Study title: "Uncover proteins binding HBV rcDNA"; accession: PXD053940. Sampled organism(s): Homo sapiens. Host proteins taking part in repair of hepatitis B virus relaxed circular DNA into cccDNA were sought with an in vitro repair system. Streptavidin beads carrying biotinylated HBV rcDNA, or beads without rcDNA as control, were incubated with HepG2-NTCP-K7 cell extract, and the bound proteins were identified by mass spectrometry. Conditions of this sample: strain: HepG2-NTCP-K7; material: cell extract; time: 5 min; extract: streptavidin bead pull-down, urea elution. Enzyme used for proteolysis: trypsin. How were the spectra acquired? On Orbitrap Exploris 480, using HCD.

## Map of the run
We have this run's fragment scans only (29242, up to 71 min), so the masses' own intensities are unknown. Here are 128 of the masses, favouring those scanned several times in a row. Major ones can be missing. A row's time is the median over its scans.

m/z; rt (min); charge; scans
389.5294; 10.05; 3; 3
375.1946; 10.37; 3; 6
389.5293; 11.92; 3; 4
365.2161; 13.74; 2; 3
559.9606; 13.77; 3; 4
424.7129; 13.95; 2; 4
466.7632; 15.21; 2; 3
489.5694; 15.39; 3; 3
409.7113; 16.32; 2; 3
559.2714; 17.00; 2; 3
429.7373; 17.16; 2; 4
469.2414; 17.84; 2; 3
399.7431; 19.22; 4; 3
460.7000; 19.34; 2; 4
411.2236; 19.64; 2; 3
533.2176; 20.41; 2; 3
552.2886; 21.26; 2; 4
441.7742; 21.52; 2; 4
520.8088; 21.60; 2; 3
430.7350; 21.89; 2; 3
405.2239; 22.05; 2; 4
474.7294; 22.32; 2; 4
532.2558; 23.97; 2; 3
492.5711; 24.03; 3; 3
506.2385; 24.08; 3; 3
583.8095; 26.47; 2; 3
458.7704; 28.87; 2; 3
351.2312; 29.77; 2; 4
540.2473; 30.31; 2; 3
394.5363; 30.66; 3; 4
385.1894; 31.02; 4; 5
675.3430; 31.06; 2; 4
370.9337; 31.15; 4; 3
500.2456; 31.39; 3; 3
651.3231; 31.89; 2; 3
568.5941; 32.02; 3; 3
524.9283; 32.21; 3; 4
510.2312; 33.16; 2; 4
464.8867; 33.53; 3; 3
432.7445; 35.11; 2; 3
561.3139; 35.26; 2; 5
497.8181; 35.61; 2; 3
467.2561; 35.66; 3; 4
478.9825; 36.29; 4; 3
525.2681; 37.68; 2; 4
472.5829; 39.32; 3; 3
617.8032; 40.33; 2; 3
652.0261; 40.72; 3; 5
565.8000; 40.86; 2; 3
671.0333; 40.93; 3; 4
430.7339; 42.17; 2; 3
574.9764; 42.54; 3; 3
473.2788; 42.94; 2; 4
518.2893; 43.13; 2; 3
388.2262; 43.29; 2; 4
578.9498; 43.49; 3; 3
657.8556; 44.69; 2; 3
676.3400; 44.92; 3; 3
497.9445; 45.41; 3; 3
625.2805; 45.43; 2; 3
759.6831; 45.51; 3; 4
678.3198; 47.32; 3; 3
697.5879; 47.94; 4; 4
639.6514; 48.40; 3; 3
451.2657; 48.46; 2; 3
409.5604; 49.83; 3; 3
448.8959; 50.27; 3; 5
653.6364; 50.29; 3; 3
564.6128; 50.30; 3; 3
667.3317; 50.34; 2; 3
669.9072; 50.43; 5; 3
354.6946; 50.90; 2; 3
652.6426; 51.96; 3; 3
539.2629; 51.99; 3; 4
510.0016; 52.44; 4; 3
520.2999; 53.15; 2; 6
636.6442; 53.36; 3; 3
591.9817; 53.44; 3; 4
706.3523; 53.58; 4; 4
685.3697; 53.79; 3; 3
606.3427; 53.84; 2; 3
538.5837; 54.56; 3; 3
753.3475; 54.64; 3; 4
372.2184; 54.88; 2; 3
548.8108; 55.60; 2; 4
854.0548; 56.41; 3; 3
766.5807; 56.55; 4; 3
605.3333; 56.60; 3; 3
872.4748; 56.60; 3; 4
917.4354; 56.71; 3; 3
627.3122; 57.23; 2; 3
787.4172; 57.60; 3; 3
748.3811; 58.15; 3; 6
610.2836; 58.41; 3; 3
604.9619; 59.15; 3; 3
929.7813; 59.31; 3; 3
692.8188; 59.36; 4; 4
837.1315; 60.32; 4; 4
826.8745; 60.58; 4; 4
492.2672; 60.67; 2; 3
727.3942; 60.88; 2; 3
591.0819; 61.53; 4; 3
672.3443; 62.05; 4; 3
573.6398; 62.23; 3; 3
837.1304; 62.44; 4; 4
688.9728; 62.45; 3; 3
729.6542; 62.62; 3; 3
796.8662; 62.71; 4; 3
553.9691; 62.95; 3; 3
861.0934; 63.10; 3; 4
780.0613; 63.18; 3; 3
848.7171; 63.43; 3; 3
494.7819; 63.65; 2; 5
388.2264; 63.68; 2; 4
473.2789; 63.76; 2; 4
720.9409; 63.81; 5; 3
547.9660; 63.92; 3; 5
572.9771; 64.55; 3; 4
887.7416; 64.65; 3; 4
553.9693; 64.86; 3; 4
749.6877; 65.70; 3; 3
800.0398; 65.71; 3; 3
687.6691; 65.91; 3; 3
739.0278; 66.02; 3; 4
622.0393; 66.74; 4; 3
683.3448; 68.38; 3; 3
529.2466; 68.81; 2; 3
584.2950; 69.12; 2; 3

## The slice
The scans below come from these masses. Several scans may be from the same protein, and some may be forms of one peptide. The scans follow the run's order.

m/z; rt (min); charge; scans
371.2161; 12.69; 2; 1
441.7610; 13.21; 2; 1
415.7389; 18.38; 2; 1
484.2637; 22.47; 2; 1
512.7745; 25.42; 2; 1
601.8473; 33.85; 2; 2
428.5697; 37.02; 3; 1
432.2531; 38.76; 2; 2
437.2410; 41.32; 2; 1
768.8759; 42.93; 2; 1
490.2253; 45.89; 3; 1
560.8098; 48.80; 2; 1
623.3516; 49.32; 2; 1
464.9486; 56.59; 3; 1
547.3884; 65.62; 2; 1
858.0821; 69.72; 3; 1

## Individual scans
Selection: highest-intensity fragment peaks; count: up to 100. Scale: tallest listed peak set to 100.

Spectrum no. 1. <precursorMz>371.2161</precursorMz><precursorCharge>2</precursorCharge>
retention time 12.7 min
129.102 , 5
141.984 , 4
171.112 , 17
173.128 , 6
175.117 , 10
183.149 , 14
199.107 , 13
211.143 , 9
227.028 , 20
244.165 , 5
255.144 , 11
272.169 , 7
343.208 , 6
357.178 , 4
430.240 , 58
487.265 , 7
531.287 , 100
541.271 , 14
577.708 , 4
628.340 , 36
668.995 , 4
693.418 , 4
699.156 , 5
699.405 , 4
Explained peaks:
ion	m/z
y5	531.29
y4	430.24
y6	628.34
int. PT-CO	171.11
a2	183.15
int. PT	199.11
y2-NH3	255.14
y1	175.12
b2	211.14
y2	272.17
y3	343.21
int. PTSA	357.18
Call: LPTSAPR (very strong, 99%)
Protein: Cytoskeleton-associated protein 5 (CKAP5, Q14008)

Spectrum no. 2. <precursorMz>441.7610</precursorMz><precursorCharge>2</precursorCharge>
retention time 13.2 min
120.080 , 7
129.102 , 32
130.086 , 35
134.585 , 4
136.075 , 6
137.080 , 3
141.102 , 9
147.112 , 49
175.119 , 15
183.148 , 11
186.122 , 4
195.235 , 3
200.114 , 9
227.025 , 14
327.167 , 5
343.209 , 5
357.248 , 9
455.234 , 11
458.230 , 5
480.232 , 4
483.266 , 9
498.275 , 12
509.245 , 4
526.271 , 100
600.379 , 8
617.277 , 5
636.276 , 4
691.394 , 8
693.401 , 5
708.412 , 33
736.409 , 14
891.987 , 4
Explained peaks:
ion	m/z
b5	526.27
y1	147.11
y1-NH3	130.09
a7	708.41
y1-H2O	129.10
b7	736.41
a5	498.28
b4	455.23
b1	200.11
y3	357.25
int. PSAA	327.17
b5-NH3	509.25
Call: [Carbamyl]-RPSAAPIK (moderate, 80%); another sequence or form (very weak, 20%)
Protein: Cytoskeleton-associated protein 5 (CKAP5, Q14008), if the peptide is right

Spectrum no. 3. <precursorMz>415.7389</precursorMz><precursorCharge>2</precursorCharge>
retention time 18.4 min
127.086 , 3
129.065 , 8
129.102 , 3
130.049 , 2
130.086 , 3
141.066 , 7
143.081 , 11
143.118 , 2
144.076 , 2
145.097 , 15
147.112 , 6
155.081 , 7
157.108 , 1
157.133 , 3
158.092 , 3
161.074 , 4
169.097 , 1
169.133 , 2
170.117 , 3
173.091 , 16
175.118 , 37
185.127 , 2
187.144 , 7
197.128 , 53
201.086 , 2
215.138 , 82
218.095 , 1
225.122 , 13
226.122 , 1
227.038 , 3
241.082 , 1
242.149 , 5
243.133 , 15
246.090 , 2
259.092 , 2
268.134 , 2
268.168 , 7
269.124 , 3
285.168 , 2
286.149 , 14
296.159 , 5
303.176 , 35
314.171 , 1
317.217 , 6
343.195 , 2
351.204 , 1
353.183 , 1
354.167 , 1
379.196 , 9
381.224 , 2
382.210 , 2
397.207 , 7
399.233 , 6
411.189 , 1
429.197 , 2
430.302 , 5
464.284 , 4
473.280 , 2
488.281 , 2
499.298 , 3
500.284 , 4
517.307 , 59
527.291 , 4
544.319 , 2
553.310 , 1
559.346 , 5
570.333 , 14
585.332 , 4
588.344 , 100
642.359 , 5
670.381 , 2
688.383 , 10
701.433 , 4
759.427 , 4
Explained peaks:
ion	m/z
y5	588.34
a2	215.14
y4	517.31
y1	175.12
y2	303.18
int. AT	173.09
int. AT-CO	145.10
b2	243.13
y2-NH3	286.15
y5-H2O	570.33
b2-H2O	225.12
b4-H2O	397.21
int. AT-H2O	155.08
y3-NH3	399.23
b3-H2O	296.16
int. LQ	242.15
y4-NH3	500.28
y6	701.43
y4-H2O	499.30
y1-NH3	158.09
int. LA-CO	157.13
int. LA	185.13
y2-H2O	285.17
int. TLQ	343.20
b3	314.17
y1-H2O	157.11
Call: ELATLQR (very strong, 99%)
Protein: Ras GTPase-activating-like protein IQGAP1 (IQGAP1, P46940)
Probable co-eluting peptide: AAEEIGIK (2+), giving b2 143.08, y1 147.11, y3 317.22, y4 430.30, y5 559.35, y6 688.38, y7 759.43

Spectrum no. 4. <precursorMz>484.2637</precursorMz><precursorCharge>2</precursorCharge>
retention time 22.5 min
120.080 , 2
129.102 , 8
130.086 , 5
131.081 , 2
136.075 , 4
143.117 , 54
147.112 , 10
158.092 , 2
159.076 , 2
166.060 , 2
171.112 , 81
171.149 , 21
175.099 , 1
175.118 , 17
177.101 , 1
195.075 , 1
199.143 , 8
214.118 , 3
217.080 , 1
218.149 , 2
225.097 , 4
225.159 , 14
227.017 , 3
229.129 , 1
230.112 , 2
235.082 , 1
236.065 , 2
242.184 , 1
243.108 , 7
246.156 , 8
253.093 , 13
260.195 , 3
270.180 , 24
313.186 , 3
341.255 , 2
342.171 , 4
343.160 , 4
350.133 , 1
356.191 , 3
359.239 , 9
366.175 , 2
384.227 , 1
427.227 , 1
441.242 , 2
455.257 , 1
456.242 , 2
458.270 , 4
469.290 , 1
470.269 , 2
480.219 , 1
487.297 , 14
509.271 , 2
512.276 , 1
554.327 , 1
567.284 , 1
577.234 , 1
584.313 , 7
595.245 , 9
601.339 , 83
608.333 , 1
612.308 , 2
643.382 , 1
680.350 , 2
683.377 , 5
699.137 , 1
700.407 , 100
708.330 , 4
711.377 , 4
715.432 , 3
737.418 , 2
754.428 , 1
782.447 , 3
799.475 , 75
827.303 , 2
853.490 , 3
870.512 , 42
Explained peaks:
ion	m/z
b2	253.09
y1	147.11
b5	595.25
y1-H2O	129.10
y1-NH3	130.09
b6	708.33
a2	225.10
y6	715.43
y2	260.20
b3	366.18
b5-H2O	577.23
b4	480.22
b2-H2O	235.08
y2-H2O	242.18
Call: DHINDIIK (strong, 90%)
Protein: Ras GTPase-activating-like protein IQGAP1 (IQGAP1, P46940)

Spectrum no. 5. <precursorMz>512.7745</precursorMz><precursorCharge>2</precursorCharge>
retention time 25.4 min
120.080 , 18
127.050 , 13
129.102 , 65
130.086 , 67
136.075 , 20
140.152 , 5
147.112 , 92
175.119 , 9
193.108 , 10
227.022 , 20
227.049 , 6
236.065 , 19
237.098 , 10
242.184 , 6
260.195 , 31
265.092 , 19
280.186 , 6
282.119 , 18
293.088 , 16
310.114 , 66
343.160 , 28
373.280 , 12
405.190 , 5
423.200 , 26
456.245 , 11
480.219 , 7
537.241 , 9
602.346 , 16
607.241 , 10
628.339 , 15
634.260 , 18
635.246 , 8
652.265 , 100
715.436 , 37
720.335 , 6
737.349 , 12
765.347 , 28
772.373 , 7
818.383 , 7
Relative to scan 4, this peptide measures about 57.02 Da heavier. The peaks in common include that scan's y1, y2 and y6. Moved by the same mass: that scan's b2 to 310.11, b3 to 423.20, b4 to 537.24, b5 to 652.27, b6 to 765.35.
Explained peaks:
ion	m/z
b5	652.27
y1	147.11
y1-NH3	130.09
b2	310.11
y1-H2O	129.10
y6	715.44
y2	260.20
int. IND	343.16
b6	765.35
b3	423.20
a2	282.12
b5-H2O	634.26
y5	602.35
y3	373.28
int. INDI	456.25
b4	537.24
b5-NH3	635.25
int. HIND	480.22
y2-H2O	242.18
b3-H2O	405.19
Call: [Carbamidomethyl]-DHINDIIK (weak, 55%); DH[Carbamidomethyl]INDIIK (very weak, 15%); another sequence or form (very weak, 30%)
Positional isomers that this scan does not fully resolve.
Protein: Ras GTPase-activating-like protein IQGAP1 (IQGAP1, P46940), if the peptide is right

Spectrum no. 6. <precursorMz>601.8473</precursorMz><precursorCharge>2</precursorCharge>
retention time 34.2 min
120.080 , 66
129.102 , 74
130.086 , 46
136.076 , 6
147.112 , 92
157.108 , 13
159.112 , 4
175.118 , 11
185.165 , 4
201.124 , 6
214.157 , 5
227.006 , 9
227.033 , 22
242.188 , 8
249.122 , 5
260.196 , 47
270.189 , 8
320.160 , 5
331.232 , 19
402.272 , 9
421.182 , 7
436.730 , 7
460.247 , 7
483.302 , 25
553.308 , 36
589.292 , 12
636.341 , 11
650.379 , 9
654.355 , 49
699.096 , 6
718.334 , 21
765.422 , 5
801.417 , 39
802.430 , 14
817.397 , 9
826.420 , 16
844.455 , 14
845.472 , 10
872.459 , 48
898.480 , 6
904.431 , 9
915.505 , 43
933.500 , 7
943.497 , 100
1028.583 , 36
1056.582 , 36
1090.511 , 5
Explained peaks:
ion	m/z
b9	943.50
y1	147.11
y1-H2O	129.10
immonium F	120.08
b6	654.36
b8	872.46
y2	260.20
y1-NH3	130.09
a9	915.51
b7	801.42
b10	1056.58
y10-H2O	1028.58
b5	553.31
y3	331.23
b6-H2O	636.34
y4	402.27
y6	650.38
b2	270.19
y9	933.50
b8++	436.73
int. TFA	320.16
int. TF	249.12
y7	765.42
Call: RIPADTFAALK (very strong, 99%)
Protein: Ras GTPase-activating-like protein IQGAP1 (IQGAP1, P46940)

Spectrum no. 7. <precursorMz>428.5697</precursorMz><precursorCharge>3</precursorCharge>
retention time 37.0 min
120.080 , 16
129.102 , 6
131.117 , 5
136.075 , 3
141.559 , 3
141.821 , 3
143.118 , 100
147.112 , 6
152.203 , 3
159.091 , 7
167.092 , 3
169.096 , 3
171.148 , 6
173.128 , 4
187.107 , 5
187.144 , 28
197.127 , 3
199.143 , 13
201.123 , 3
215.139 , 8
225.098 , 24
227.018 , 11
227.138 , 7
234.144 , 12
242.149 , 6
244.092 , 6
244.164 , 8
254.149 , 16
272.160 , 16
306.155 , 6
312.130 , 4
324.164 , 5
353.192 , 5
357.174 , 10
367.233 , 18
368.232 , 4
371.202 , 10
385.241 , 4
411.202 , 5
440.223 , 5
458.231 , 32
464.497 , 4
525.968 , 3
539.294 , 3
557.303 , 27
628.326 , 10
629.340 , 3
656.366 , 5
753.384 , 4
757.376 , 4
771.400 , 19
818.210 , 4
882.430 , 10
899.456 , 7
Explained peaks:
ion	m/z
a1	143.12
y4	458.23
int. TL-CO	187.14
y5	557.30
int. SH	225.10
y7	771.40
b3-H2O	367.23
b2-H2O	254.15
b2	272.16
int. VV	199.14
y2	234.14
b5	628.33
y3	371.20
int. LQD	357.17
y8-NH3	882.43
int. TL	215.14
a2	244.16
y8	899.46
int. VV-CO	171.15
int. QD	244.09
int. VSH-H2O	306.16
y1	147.11
int. LQ	242.15
y1-H2O	129.10
y6	656.37
int. VSH	324.16
y4-H2O	440.22
int. VS	187.11
y3-H2O	353.19
y7-H2O	753.38
int. SHS	312.13
b3	385.24
y5-H2O	539.29
int. VS-H2O	169.10
int. TL-H2O	197.13
Call: [Carbamidomethyl]-ITLQDVVSHSK (moderate, 75%); another sequence or form (very weak, 25%)
Protein: Ras GTPase-activating-like protein IQGAP1 (IQGAP1, P46940), if the peptide is right

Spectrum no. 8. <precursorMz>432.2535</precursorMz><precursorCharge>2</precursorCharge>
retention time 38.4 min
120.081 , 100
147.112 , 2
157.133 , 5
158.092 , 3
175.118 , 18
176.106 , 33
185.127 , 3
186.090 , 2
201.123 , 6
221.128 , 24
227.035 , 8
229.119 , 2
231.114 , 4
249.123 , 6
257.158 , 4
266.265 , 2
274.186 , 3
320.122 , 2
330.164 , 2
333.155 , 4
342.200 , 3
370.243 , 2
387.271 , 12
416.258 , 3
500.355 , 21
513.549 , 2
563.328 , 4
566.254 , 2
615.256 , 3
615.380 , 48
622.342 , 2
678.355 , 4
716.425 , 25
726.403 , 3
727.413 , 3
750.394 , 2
Explained peaks:
ion	m/z
immonium F	120.08
y5	615.38
y6	716.43
a2	221.13
y4	500.36
y1	175.12
y3	387.27
b2	249.12
int. DI-CO	201.12
y2-NH3	257.16
b2-H2O	231.11
int. DIL	342.20
y2	274.19
y1-NH3	158.09
int. DI	229.12
y3-NH3	370.24
int. TDI	330.16
Call: FTDILVR (very strong, 99%)
Protein: ATP-dependent RNA helicase DHX15 (DHX15, O43143)

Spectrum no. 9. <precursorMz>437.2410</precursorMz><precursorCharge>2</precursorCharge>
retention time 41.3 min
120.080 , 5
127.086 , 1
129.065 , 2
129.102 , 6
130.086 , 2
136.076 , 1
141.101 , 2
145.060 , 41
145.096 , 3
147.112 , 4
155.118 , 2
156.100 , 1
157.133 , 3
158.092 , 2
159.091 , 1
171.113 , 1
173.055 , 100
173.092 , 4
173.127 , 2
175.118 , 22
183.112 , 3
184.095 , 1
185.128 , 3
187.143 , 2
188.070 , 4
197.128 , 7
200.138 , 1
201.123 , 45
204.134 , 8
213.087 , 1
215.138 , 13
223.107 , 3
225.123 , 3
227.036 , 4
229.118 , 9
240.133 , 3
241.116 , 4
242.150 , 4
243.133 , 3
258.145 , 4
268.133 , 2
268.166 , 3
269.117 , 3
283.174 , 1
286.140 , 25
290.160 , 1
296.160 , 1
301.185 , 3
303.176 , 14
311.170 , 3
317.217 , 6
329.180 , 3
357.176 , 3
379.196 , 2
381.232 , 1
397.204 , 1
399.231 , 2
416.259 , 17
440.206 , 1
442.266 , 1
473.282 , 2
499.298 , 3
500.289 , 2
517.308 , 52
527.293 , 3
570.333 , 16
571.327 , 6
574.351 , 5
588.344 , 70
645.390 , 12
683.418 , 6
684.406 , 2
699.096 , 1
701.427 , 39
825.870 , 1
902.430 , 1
Relative to scan 3, the neutral mass is about 43.00 Da heavier. Recurring here: that scan's y1, y2, y4, y5 and y6. Shifted by that mass: scan 3's b2 to 286.14, b3 to 357.18.
Explained peaks:
ion	m/z
b1	173.06
y5	588.34
y4	517.31
a1	145.06
y6	701.43
b2	286.14
y1	175.12
y3	416.26
y5-H2O	570.33
y2	303.18
int. TL	215.14
int. TL-H2O	197.13
y6-H2O	683.42
a2	258.15
int. AT	173.09
int. LQ	242.15
int. LA-CO	157.13
int. AT-CO	145.10
a3	329.18
int. LA	185.13
y4-H2O	499.30
b3	357.18
y3-NH3	399.23
y1-NH3	158.09
y6-NH3	684.41
int. TL-CO	187.14
Call: [Carbamyl]-ELATLQR (strong, 90%)
Protein: Ras GTPase-activating-like protein IQGAP1 (IQGAP1, P46940)

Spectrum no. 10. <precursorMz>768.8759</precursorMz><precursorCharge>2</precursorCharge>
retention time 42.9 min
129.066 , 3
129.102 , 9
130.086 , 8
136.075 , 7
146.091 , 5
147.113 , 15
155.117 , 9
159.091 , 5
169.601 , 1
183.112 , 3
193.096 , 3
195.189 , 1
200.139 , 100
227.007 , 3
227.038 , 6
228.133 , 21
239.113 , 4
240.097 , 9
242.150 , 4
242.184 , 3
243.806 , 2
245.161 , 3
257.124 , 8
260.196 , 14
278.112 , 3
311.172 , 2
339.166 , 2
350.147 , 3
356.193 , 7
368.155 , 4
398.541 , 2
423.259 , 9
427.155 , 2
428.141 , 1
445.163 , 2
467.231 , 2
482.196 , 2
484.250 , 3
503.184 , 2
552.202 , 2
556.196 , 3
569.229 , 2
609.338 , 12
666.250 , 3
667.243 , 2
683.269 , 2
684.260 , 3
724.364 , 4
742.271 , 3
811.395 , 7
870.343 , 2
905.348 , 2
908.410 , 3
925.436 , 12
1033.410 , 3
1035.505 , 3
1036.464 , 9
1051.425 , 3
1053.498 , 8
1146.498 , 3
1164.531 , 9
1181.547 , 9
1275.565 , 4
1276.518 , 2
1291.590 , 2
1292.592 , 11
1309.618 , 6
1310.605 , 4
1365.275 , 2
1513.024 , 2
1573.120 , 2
Explained peaks:
ion	m/z
a2	200.14
b2	228.13
y1	147.11
y2	260.20
y7	925.44
y4	609.34
y10-NH3	1292.59
y9	1181.55
y9-NH3	1164.53
y3	423.26
y1-H2O	129.10
y8-NH3	1036.46
y8	1053.50
int. QQ	257.12
y1-NH3	130.09
b3	356.19
y6	811.40
immonium Y	136.08
y10	1309.62
immonium W	159.09
y5	724.36
int. LQ	242.15
b4	484.25
y7-NH3	908.41
int. WY	350.15
y2-H2O	242.18
int. NSDW	503.18
y10-H2O	1291.59
int. QNSD	445.16
b3-NH3	339.17
Call: [Carbamidomethyl]-GLQQQNSDWYLK (weak, 55%); another sequence or form (weak, 45%)
Protein: Ras GTPase-activating-like protein IQGAP1 (IQGAP1, P46940), if the peptide is right

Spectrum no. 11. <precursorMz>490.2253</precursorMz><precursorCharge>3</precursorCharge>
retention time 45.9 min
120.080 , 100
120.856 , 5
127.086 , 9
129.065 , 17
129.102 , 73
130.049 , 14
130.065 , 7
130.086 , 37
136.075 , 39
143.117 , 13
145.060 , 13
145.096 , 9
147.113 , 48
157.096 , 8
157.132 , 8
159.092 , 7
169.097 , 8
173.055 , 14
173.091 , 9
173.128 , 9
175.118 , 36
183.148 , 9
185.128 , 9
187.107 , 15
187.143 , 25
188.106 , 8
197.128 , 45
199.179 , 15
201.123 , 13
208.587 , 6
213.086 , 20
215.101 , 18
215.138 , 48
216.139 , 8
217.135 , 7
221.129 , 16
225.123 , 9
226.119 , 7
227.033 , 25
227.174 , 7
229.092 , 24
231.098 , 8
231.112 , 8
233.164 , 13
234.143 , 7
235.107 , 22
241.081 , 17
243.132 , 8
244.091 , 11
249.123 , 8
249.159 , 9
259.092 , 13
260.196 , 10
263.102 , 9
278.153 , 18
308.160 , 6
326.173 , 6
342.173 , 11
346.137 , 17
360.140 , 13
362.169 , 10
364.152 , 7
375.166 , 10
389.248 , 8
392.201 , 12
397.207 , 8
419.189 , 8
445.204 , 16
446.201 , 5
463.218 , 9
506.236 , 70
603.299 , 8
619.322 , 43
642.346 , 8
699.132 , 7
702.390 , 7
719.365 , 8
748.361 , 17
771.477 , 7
Explained peaks:
ion	m/z
immonium F	120.08
y1-H2O	129.10
y4	506.24
y1	147.11
y5	619.32
y1-NH3	130.09
y2	278.15
b2	215.10
y6	748.36
int. DFT-H2O	346.14
b4-H2O	445.20
a2	187.11
int. TEE	360.14
y3	392.20
b3	362.17
y3-NH3	375.17
b4	463.22
int. DFT	364.15
Call: VDFTEEEINNMK (very strong, 99%)
Protein: Ras GTPase-activating-like protein IQGAP1 (IQGAP1, P46940)

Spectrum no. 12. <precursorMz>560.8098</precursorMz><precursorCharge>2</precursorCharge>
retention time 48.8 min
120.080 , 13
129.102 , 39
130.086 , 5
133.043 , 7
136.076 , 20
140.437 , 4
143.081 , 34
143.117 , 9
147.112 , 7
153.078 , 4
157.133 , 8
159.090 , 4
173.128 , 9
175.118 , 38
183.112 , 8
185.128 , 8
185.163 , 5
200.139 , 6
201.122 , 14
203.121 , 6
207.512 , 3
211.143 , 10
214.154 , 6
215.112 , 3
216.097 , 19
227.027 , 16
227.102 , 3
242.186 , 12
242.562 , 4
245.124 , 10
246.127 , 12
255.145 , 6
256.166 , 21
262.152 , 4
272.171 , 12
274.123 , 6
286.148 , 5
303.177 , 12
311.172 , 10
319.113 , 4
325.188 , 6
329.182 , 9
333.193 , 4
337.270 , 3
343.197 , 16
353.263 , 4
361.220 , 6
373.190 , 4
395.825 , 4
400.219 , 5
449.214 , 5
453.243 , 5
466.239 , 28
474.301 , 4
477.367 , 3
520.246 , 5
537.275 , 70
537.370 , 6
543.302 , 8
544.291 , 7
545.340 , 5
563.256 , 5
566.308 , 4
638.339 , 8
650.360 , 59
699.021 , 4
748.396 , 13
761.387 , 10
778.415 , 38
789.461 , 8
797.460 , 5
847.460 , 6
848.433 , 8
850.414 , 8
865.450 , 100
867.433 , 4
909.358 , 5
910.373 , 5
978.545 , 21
Explained peaks:
ion	m/z
y7	865.45
y4	537.28
y5	650.36
y1	175.12
y6	778.42
b2	143.08
y3	466.24
b3	256.17
immonium Y	136.08
int. SQ	216.10
b4	343.20
int. LS	201.12
y2	303.18
y6-NH3	761.39
int. LSQ-H2O	311.17
int. LS-CO	173.13
int. LSQ	329.18
int. AL	185.13
int. AL-CO	157.13
y7-NH3	848.43
int. LS-H2O	183.11
b4-H2O	325.19
int. ALSQ	400.22
y2-NH3	286.15
b5-H2O	453.24
y4-NH3	520.25
y3-NH3	449.21
Call: AALSQIAYQR (very strong, 99%)
Protein: Isoform 3 of Caldesmon (CALD1, Q05682-3)

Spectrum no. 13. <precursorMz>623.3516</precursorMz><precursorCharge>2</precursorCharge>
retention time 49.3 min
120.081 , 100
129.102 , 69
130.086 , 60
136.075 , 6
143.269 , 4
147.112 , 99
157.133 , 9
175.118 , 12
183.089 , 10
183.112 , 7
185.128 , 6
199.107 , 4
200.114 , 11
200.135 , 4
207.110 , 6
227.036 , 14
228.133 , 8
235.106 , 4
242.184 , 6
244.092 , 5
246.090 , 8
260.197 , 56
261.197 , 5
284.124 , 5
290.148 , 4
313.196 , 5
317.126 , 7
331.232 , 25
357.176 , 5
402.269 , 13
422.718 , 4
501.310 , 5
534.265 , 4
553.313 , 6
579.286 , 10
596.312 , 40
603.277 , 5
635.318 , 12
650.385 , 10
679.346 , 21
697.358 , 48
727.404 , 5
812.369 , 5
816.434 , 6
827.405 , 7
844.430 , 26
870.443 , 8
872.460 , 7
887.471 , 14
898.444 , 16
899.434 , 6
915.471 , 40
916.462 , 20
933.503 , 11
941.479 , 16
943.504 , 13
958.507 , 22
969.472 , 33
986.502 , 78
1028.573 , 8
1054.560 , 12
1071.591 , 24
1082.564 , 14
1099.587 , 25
Compared with scan 6, this peptide measures about 43.01 Da heavier. The peaks in common include that scan's y1, y2, y3, y4, y6 and y9. Moved by the same mass: that scan's b2 to 313.20, b5 to 596.31, b6 to 697.36, b7 to 844.43, b8 to 915.47.
Explained peaks:
ion	m/z
immonium F	120.08
y1	147.11
b9	986.50
y1-H2O	129.10
y1-NH3	130.09
y2	260.20
b6	697.36
b5	596.31
b8	915.47
b9-NH3	969.47
b7	844.43
y3	331.23
b10	1099.59
a10	1071.59
a9	958.51
b6-H2O	679.35
b8-NH3	898.44
a8	887.47
b10-NH3	1082.56
y4	402.27
y9	933.50
b1	200.11
y6	650.39
b5-NH3	579.29
int. AL-CO	157.13
y10-H2O	1028.57
b7-NH3	827.41
y2-H2O	242.18
int. AL	185.13
a7	816.43
int. PAD	284.12
b2	313.20
int. PADTFA	603.28
b5-NH3++	290.15
b7++	422.72
Call: [Carbamyl]-RIPADTFAALK (strong, 90%)
Protein: Ras GTPase-activating-like protein IQGAP1 (IQGAP1, P46940)

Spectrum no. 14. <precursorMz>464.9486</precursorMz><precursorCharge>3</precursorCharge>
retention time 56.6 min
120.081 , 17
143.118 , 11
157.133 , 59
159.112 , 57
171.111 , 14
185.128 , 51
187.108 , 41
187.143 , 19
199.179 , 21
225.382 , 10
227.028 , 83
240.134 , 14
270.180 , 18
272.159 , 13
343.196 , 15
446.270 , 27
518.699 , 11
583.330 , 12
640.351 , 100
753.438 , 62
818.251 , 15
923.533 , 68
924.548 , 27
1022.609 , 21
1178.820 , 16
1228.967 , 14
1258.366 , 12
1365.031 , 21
Explained peaks:
ion	m/z
y6	640.35
y9	923.53
y7	753.44
a2	157.13
int. SV-CO	159.11
b2	185.13
int. SV	187.11
y4	446.27
y10	1022.61
int. VGI	270.18
int. SVVG	343.20
int. GI	171.11
b3	272.16
y5	583.33
int. GI-CO	143.12
Call: IASVVGILGHLASR (very strong, 99%)
Protein: Integrator complex subunit 5 (INTS5, Q6P9B9)

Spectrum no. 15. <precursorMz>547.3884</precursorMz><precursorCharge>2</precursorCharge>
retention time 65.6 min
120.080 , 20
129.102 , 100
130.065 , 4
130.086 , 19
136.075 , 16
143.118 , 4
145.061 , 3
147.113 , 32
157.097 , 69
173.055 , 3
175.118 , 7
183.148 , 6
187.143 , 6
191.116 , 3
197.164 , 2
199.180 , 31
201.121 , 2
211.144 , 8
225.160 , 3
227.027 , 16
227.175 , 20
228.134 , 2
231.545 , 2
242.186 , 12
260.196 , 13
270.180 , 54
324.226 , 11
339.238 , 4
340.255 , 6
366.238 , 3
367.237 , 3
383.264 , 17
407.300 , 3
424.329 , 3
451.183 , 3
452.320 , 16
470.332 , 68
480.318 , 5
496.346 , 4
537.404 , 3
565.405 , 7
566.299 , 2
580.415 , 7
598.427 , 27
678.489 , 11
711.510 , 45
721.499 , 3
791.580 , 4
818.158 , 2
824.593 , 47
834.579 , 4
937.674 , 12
Explained peaks:
ion	m/z
a1	129.10
b1	157.10
y4	470.33
b2	270.18
y7	824.59
y6	711.51
y1	147.11
int. IL-CO	199.18
y5	598.43
int. IL	227.18
y1-NH3	130.09
b3	383.26
y4-H2O	452.32
y2	260.20
a2	242.19
y8	937.67
int. PII	324.23
int. PI	211.14
int. PI-CO	183.15
int. LKP	339.24
b4	496.35
b7	834.58
b6	721.50
Call: [Carbamyl]-IILLKPIIK (strong, 90%)
Protein: Cytoskeleton-associated protein 5 (CKAP5, Q14008)

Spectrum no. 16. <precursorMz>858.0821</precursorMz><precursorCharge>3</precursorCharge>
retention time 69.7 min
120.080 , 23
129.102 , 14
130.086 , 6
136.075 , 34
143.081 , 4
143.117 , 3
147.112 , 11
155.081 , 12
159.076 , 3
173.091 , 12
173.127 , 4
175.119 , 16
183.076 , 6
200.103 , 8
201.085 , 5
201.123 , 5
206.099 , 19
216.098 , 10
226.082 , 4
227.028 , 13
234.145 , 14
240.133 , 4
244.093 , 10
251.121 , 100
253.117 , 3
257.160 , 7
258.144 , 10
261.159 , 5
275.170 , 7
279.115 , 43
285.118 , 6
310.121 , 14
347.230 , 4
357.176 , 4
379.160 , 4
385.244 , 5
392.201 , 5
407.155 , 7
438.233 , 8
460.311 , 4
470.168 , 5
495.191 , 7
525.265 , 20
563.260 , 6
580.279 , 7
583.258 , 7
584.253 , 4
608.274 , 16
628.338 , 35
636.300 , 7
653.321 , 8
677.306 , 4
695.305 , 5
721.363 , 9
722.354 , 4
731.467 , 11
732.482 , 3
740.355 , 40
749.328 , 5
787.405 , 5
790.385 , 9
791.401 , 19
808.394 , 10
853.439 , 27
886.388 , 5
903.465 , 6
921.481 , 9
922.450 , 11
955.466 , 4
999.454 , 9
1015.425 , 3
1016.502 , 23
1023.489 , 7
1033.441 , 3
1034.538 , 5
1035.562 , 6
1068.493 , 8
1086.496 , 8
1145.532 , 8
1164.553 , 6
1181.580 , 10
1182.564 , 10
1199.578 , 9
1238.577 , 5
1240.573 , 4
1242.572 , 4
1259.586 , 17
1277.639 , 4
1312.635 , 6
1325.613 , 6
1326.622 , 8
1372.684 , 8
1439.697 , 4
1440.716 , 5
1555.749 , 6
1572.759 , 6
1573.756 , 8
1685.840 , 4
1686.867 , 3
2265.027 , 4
Explained peaks:
ion	m/z
a2	251.12
b2	279.12
y6	740.36
immonium Y	136.08
y7	853.44
y8	1016.50
immonium F	120.08
y4	525.27
y10	1259.59
y1-H2O	129.10
y1	147.11
int. SQ	216.10
b11-NH3	1182.56
b11-H2O	1181.58
y2-NH3	258.14
int. NE	244.09
b11	1199.58
y11	1372.68
b10	1086.50
y3	438.23
b10-H2O	1068.49
y5	653.32
y9	1145.53
y2-H2O	257.16
y5-NH3	636.30
y2	275.17
int. NEY	407.16
b14	1555.75
y1-NH3	130.09
int. FL	261.16
int. LS	201.12
b3	392.20
b7	749.33
b8	886.39
int. LS-CO	173.13
y10-NH3	1242.57
int. NE-H2O	226.08
int. INE	357.18
int. QSY	379.16
Call: MFLGDNAHLSIINEYLSQSYQK picked at isotope +1 (moderate, 65%); another sequence or form (very weak, 35%)
Protein: Ras GTPase-activating-like protein IQGAP1 (IQGAP1, P46940), if the peptide is right

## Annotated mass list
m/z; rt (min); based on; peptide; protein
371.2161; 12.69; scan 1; LPTSAPR; CKAP5
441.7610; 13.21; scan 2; [Carbamyl]-RPSAAPIK (uncertain); CKAP5, if the peptide is right
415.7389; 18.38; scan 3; ELATLQR; IQGAP1
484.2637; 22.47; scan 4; DHINDIIK; IQGAP1
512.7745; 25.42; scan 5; [Carbamidomethyl]-DHINDIIK (uncertain); IQGAP1, if the peptide is right
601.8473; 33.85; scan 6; RIPADTFAALK; IQGAP1
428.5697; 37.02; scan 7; [Carbamidomethyl]-ITLQDVVSHSK (uncertain); IQGAP1, if the peptide is right
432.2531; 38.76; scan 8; FTDILVR; DHX15
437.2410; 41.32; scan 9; [Carbamyl]-ELATLQR; IQGAP1
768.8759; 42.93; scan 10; [Carbamidomethyl]-GLQQQNSDWYLK (uncertain); IQGAP1, if the peptide is right
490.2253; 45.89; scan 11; VDFTEEEINNMK; IQGAP1
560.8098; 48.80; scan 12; AALSQIAYQR; CALD1
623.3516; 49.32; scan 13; [Carbamyl]-RIPADTFAALK; IQGAP1
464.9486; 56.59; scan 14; IASVVGILGHLASR; INTS5
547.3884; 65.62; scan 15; [Carbamyl]-IILLKPIIK; CKAP5
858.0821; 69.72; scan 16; MFLGDNAHLSIINEYLSQSYQK picked at isotope +1 (uncertain); IQGAP1, if the peptide is right

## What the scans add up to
- Scans 1 and 15: 2 peptides of Cytoskeleton-associated protein 5 (CKAP5, Q14008). These scans cover residues 159-167 and 221-227 of its 2032 residues. Scan 2 may belong here too.
- Scans 3, 4, 6, 9, 11 and 13: 4 peptides of Ras GTPase-activating-like protein IQGAP1 (IQGAP1, P46940). These scans cover residues 175-186, 231-241, 432-438 and 834-841 of its 1657 residues. Scans 5, 7, 10 and 16 may belong here too.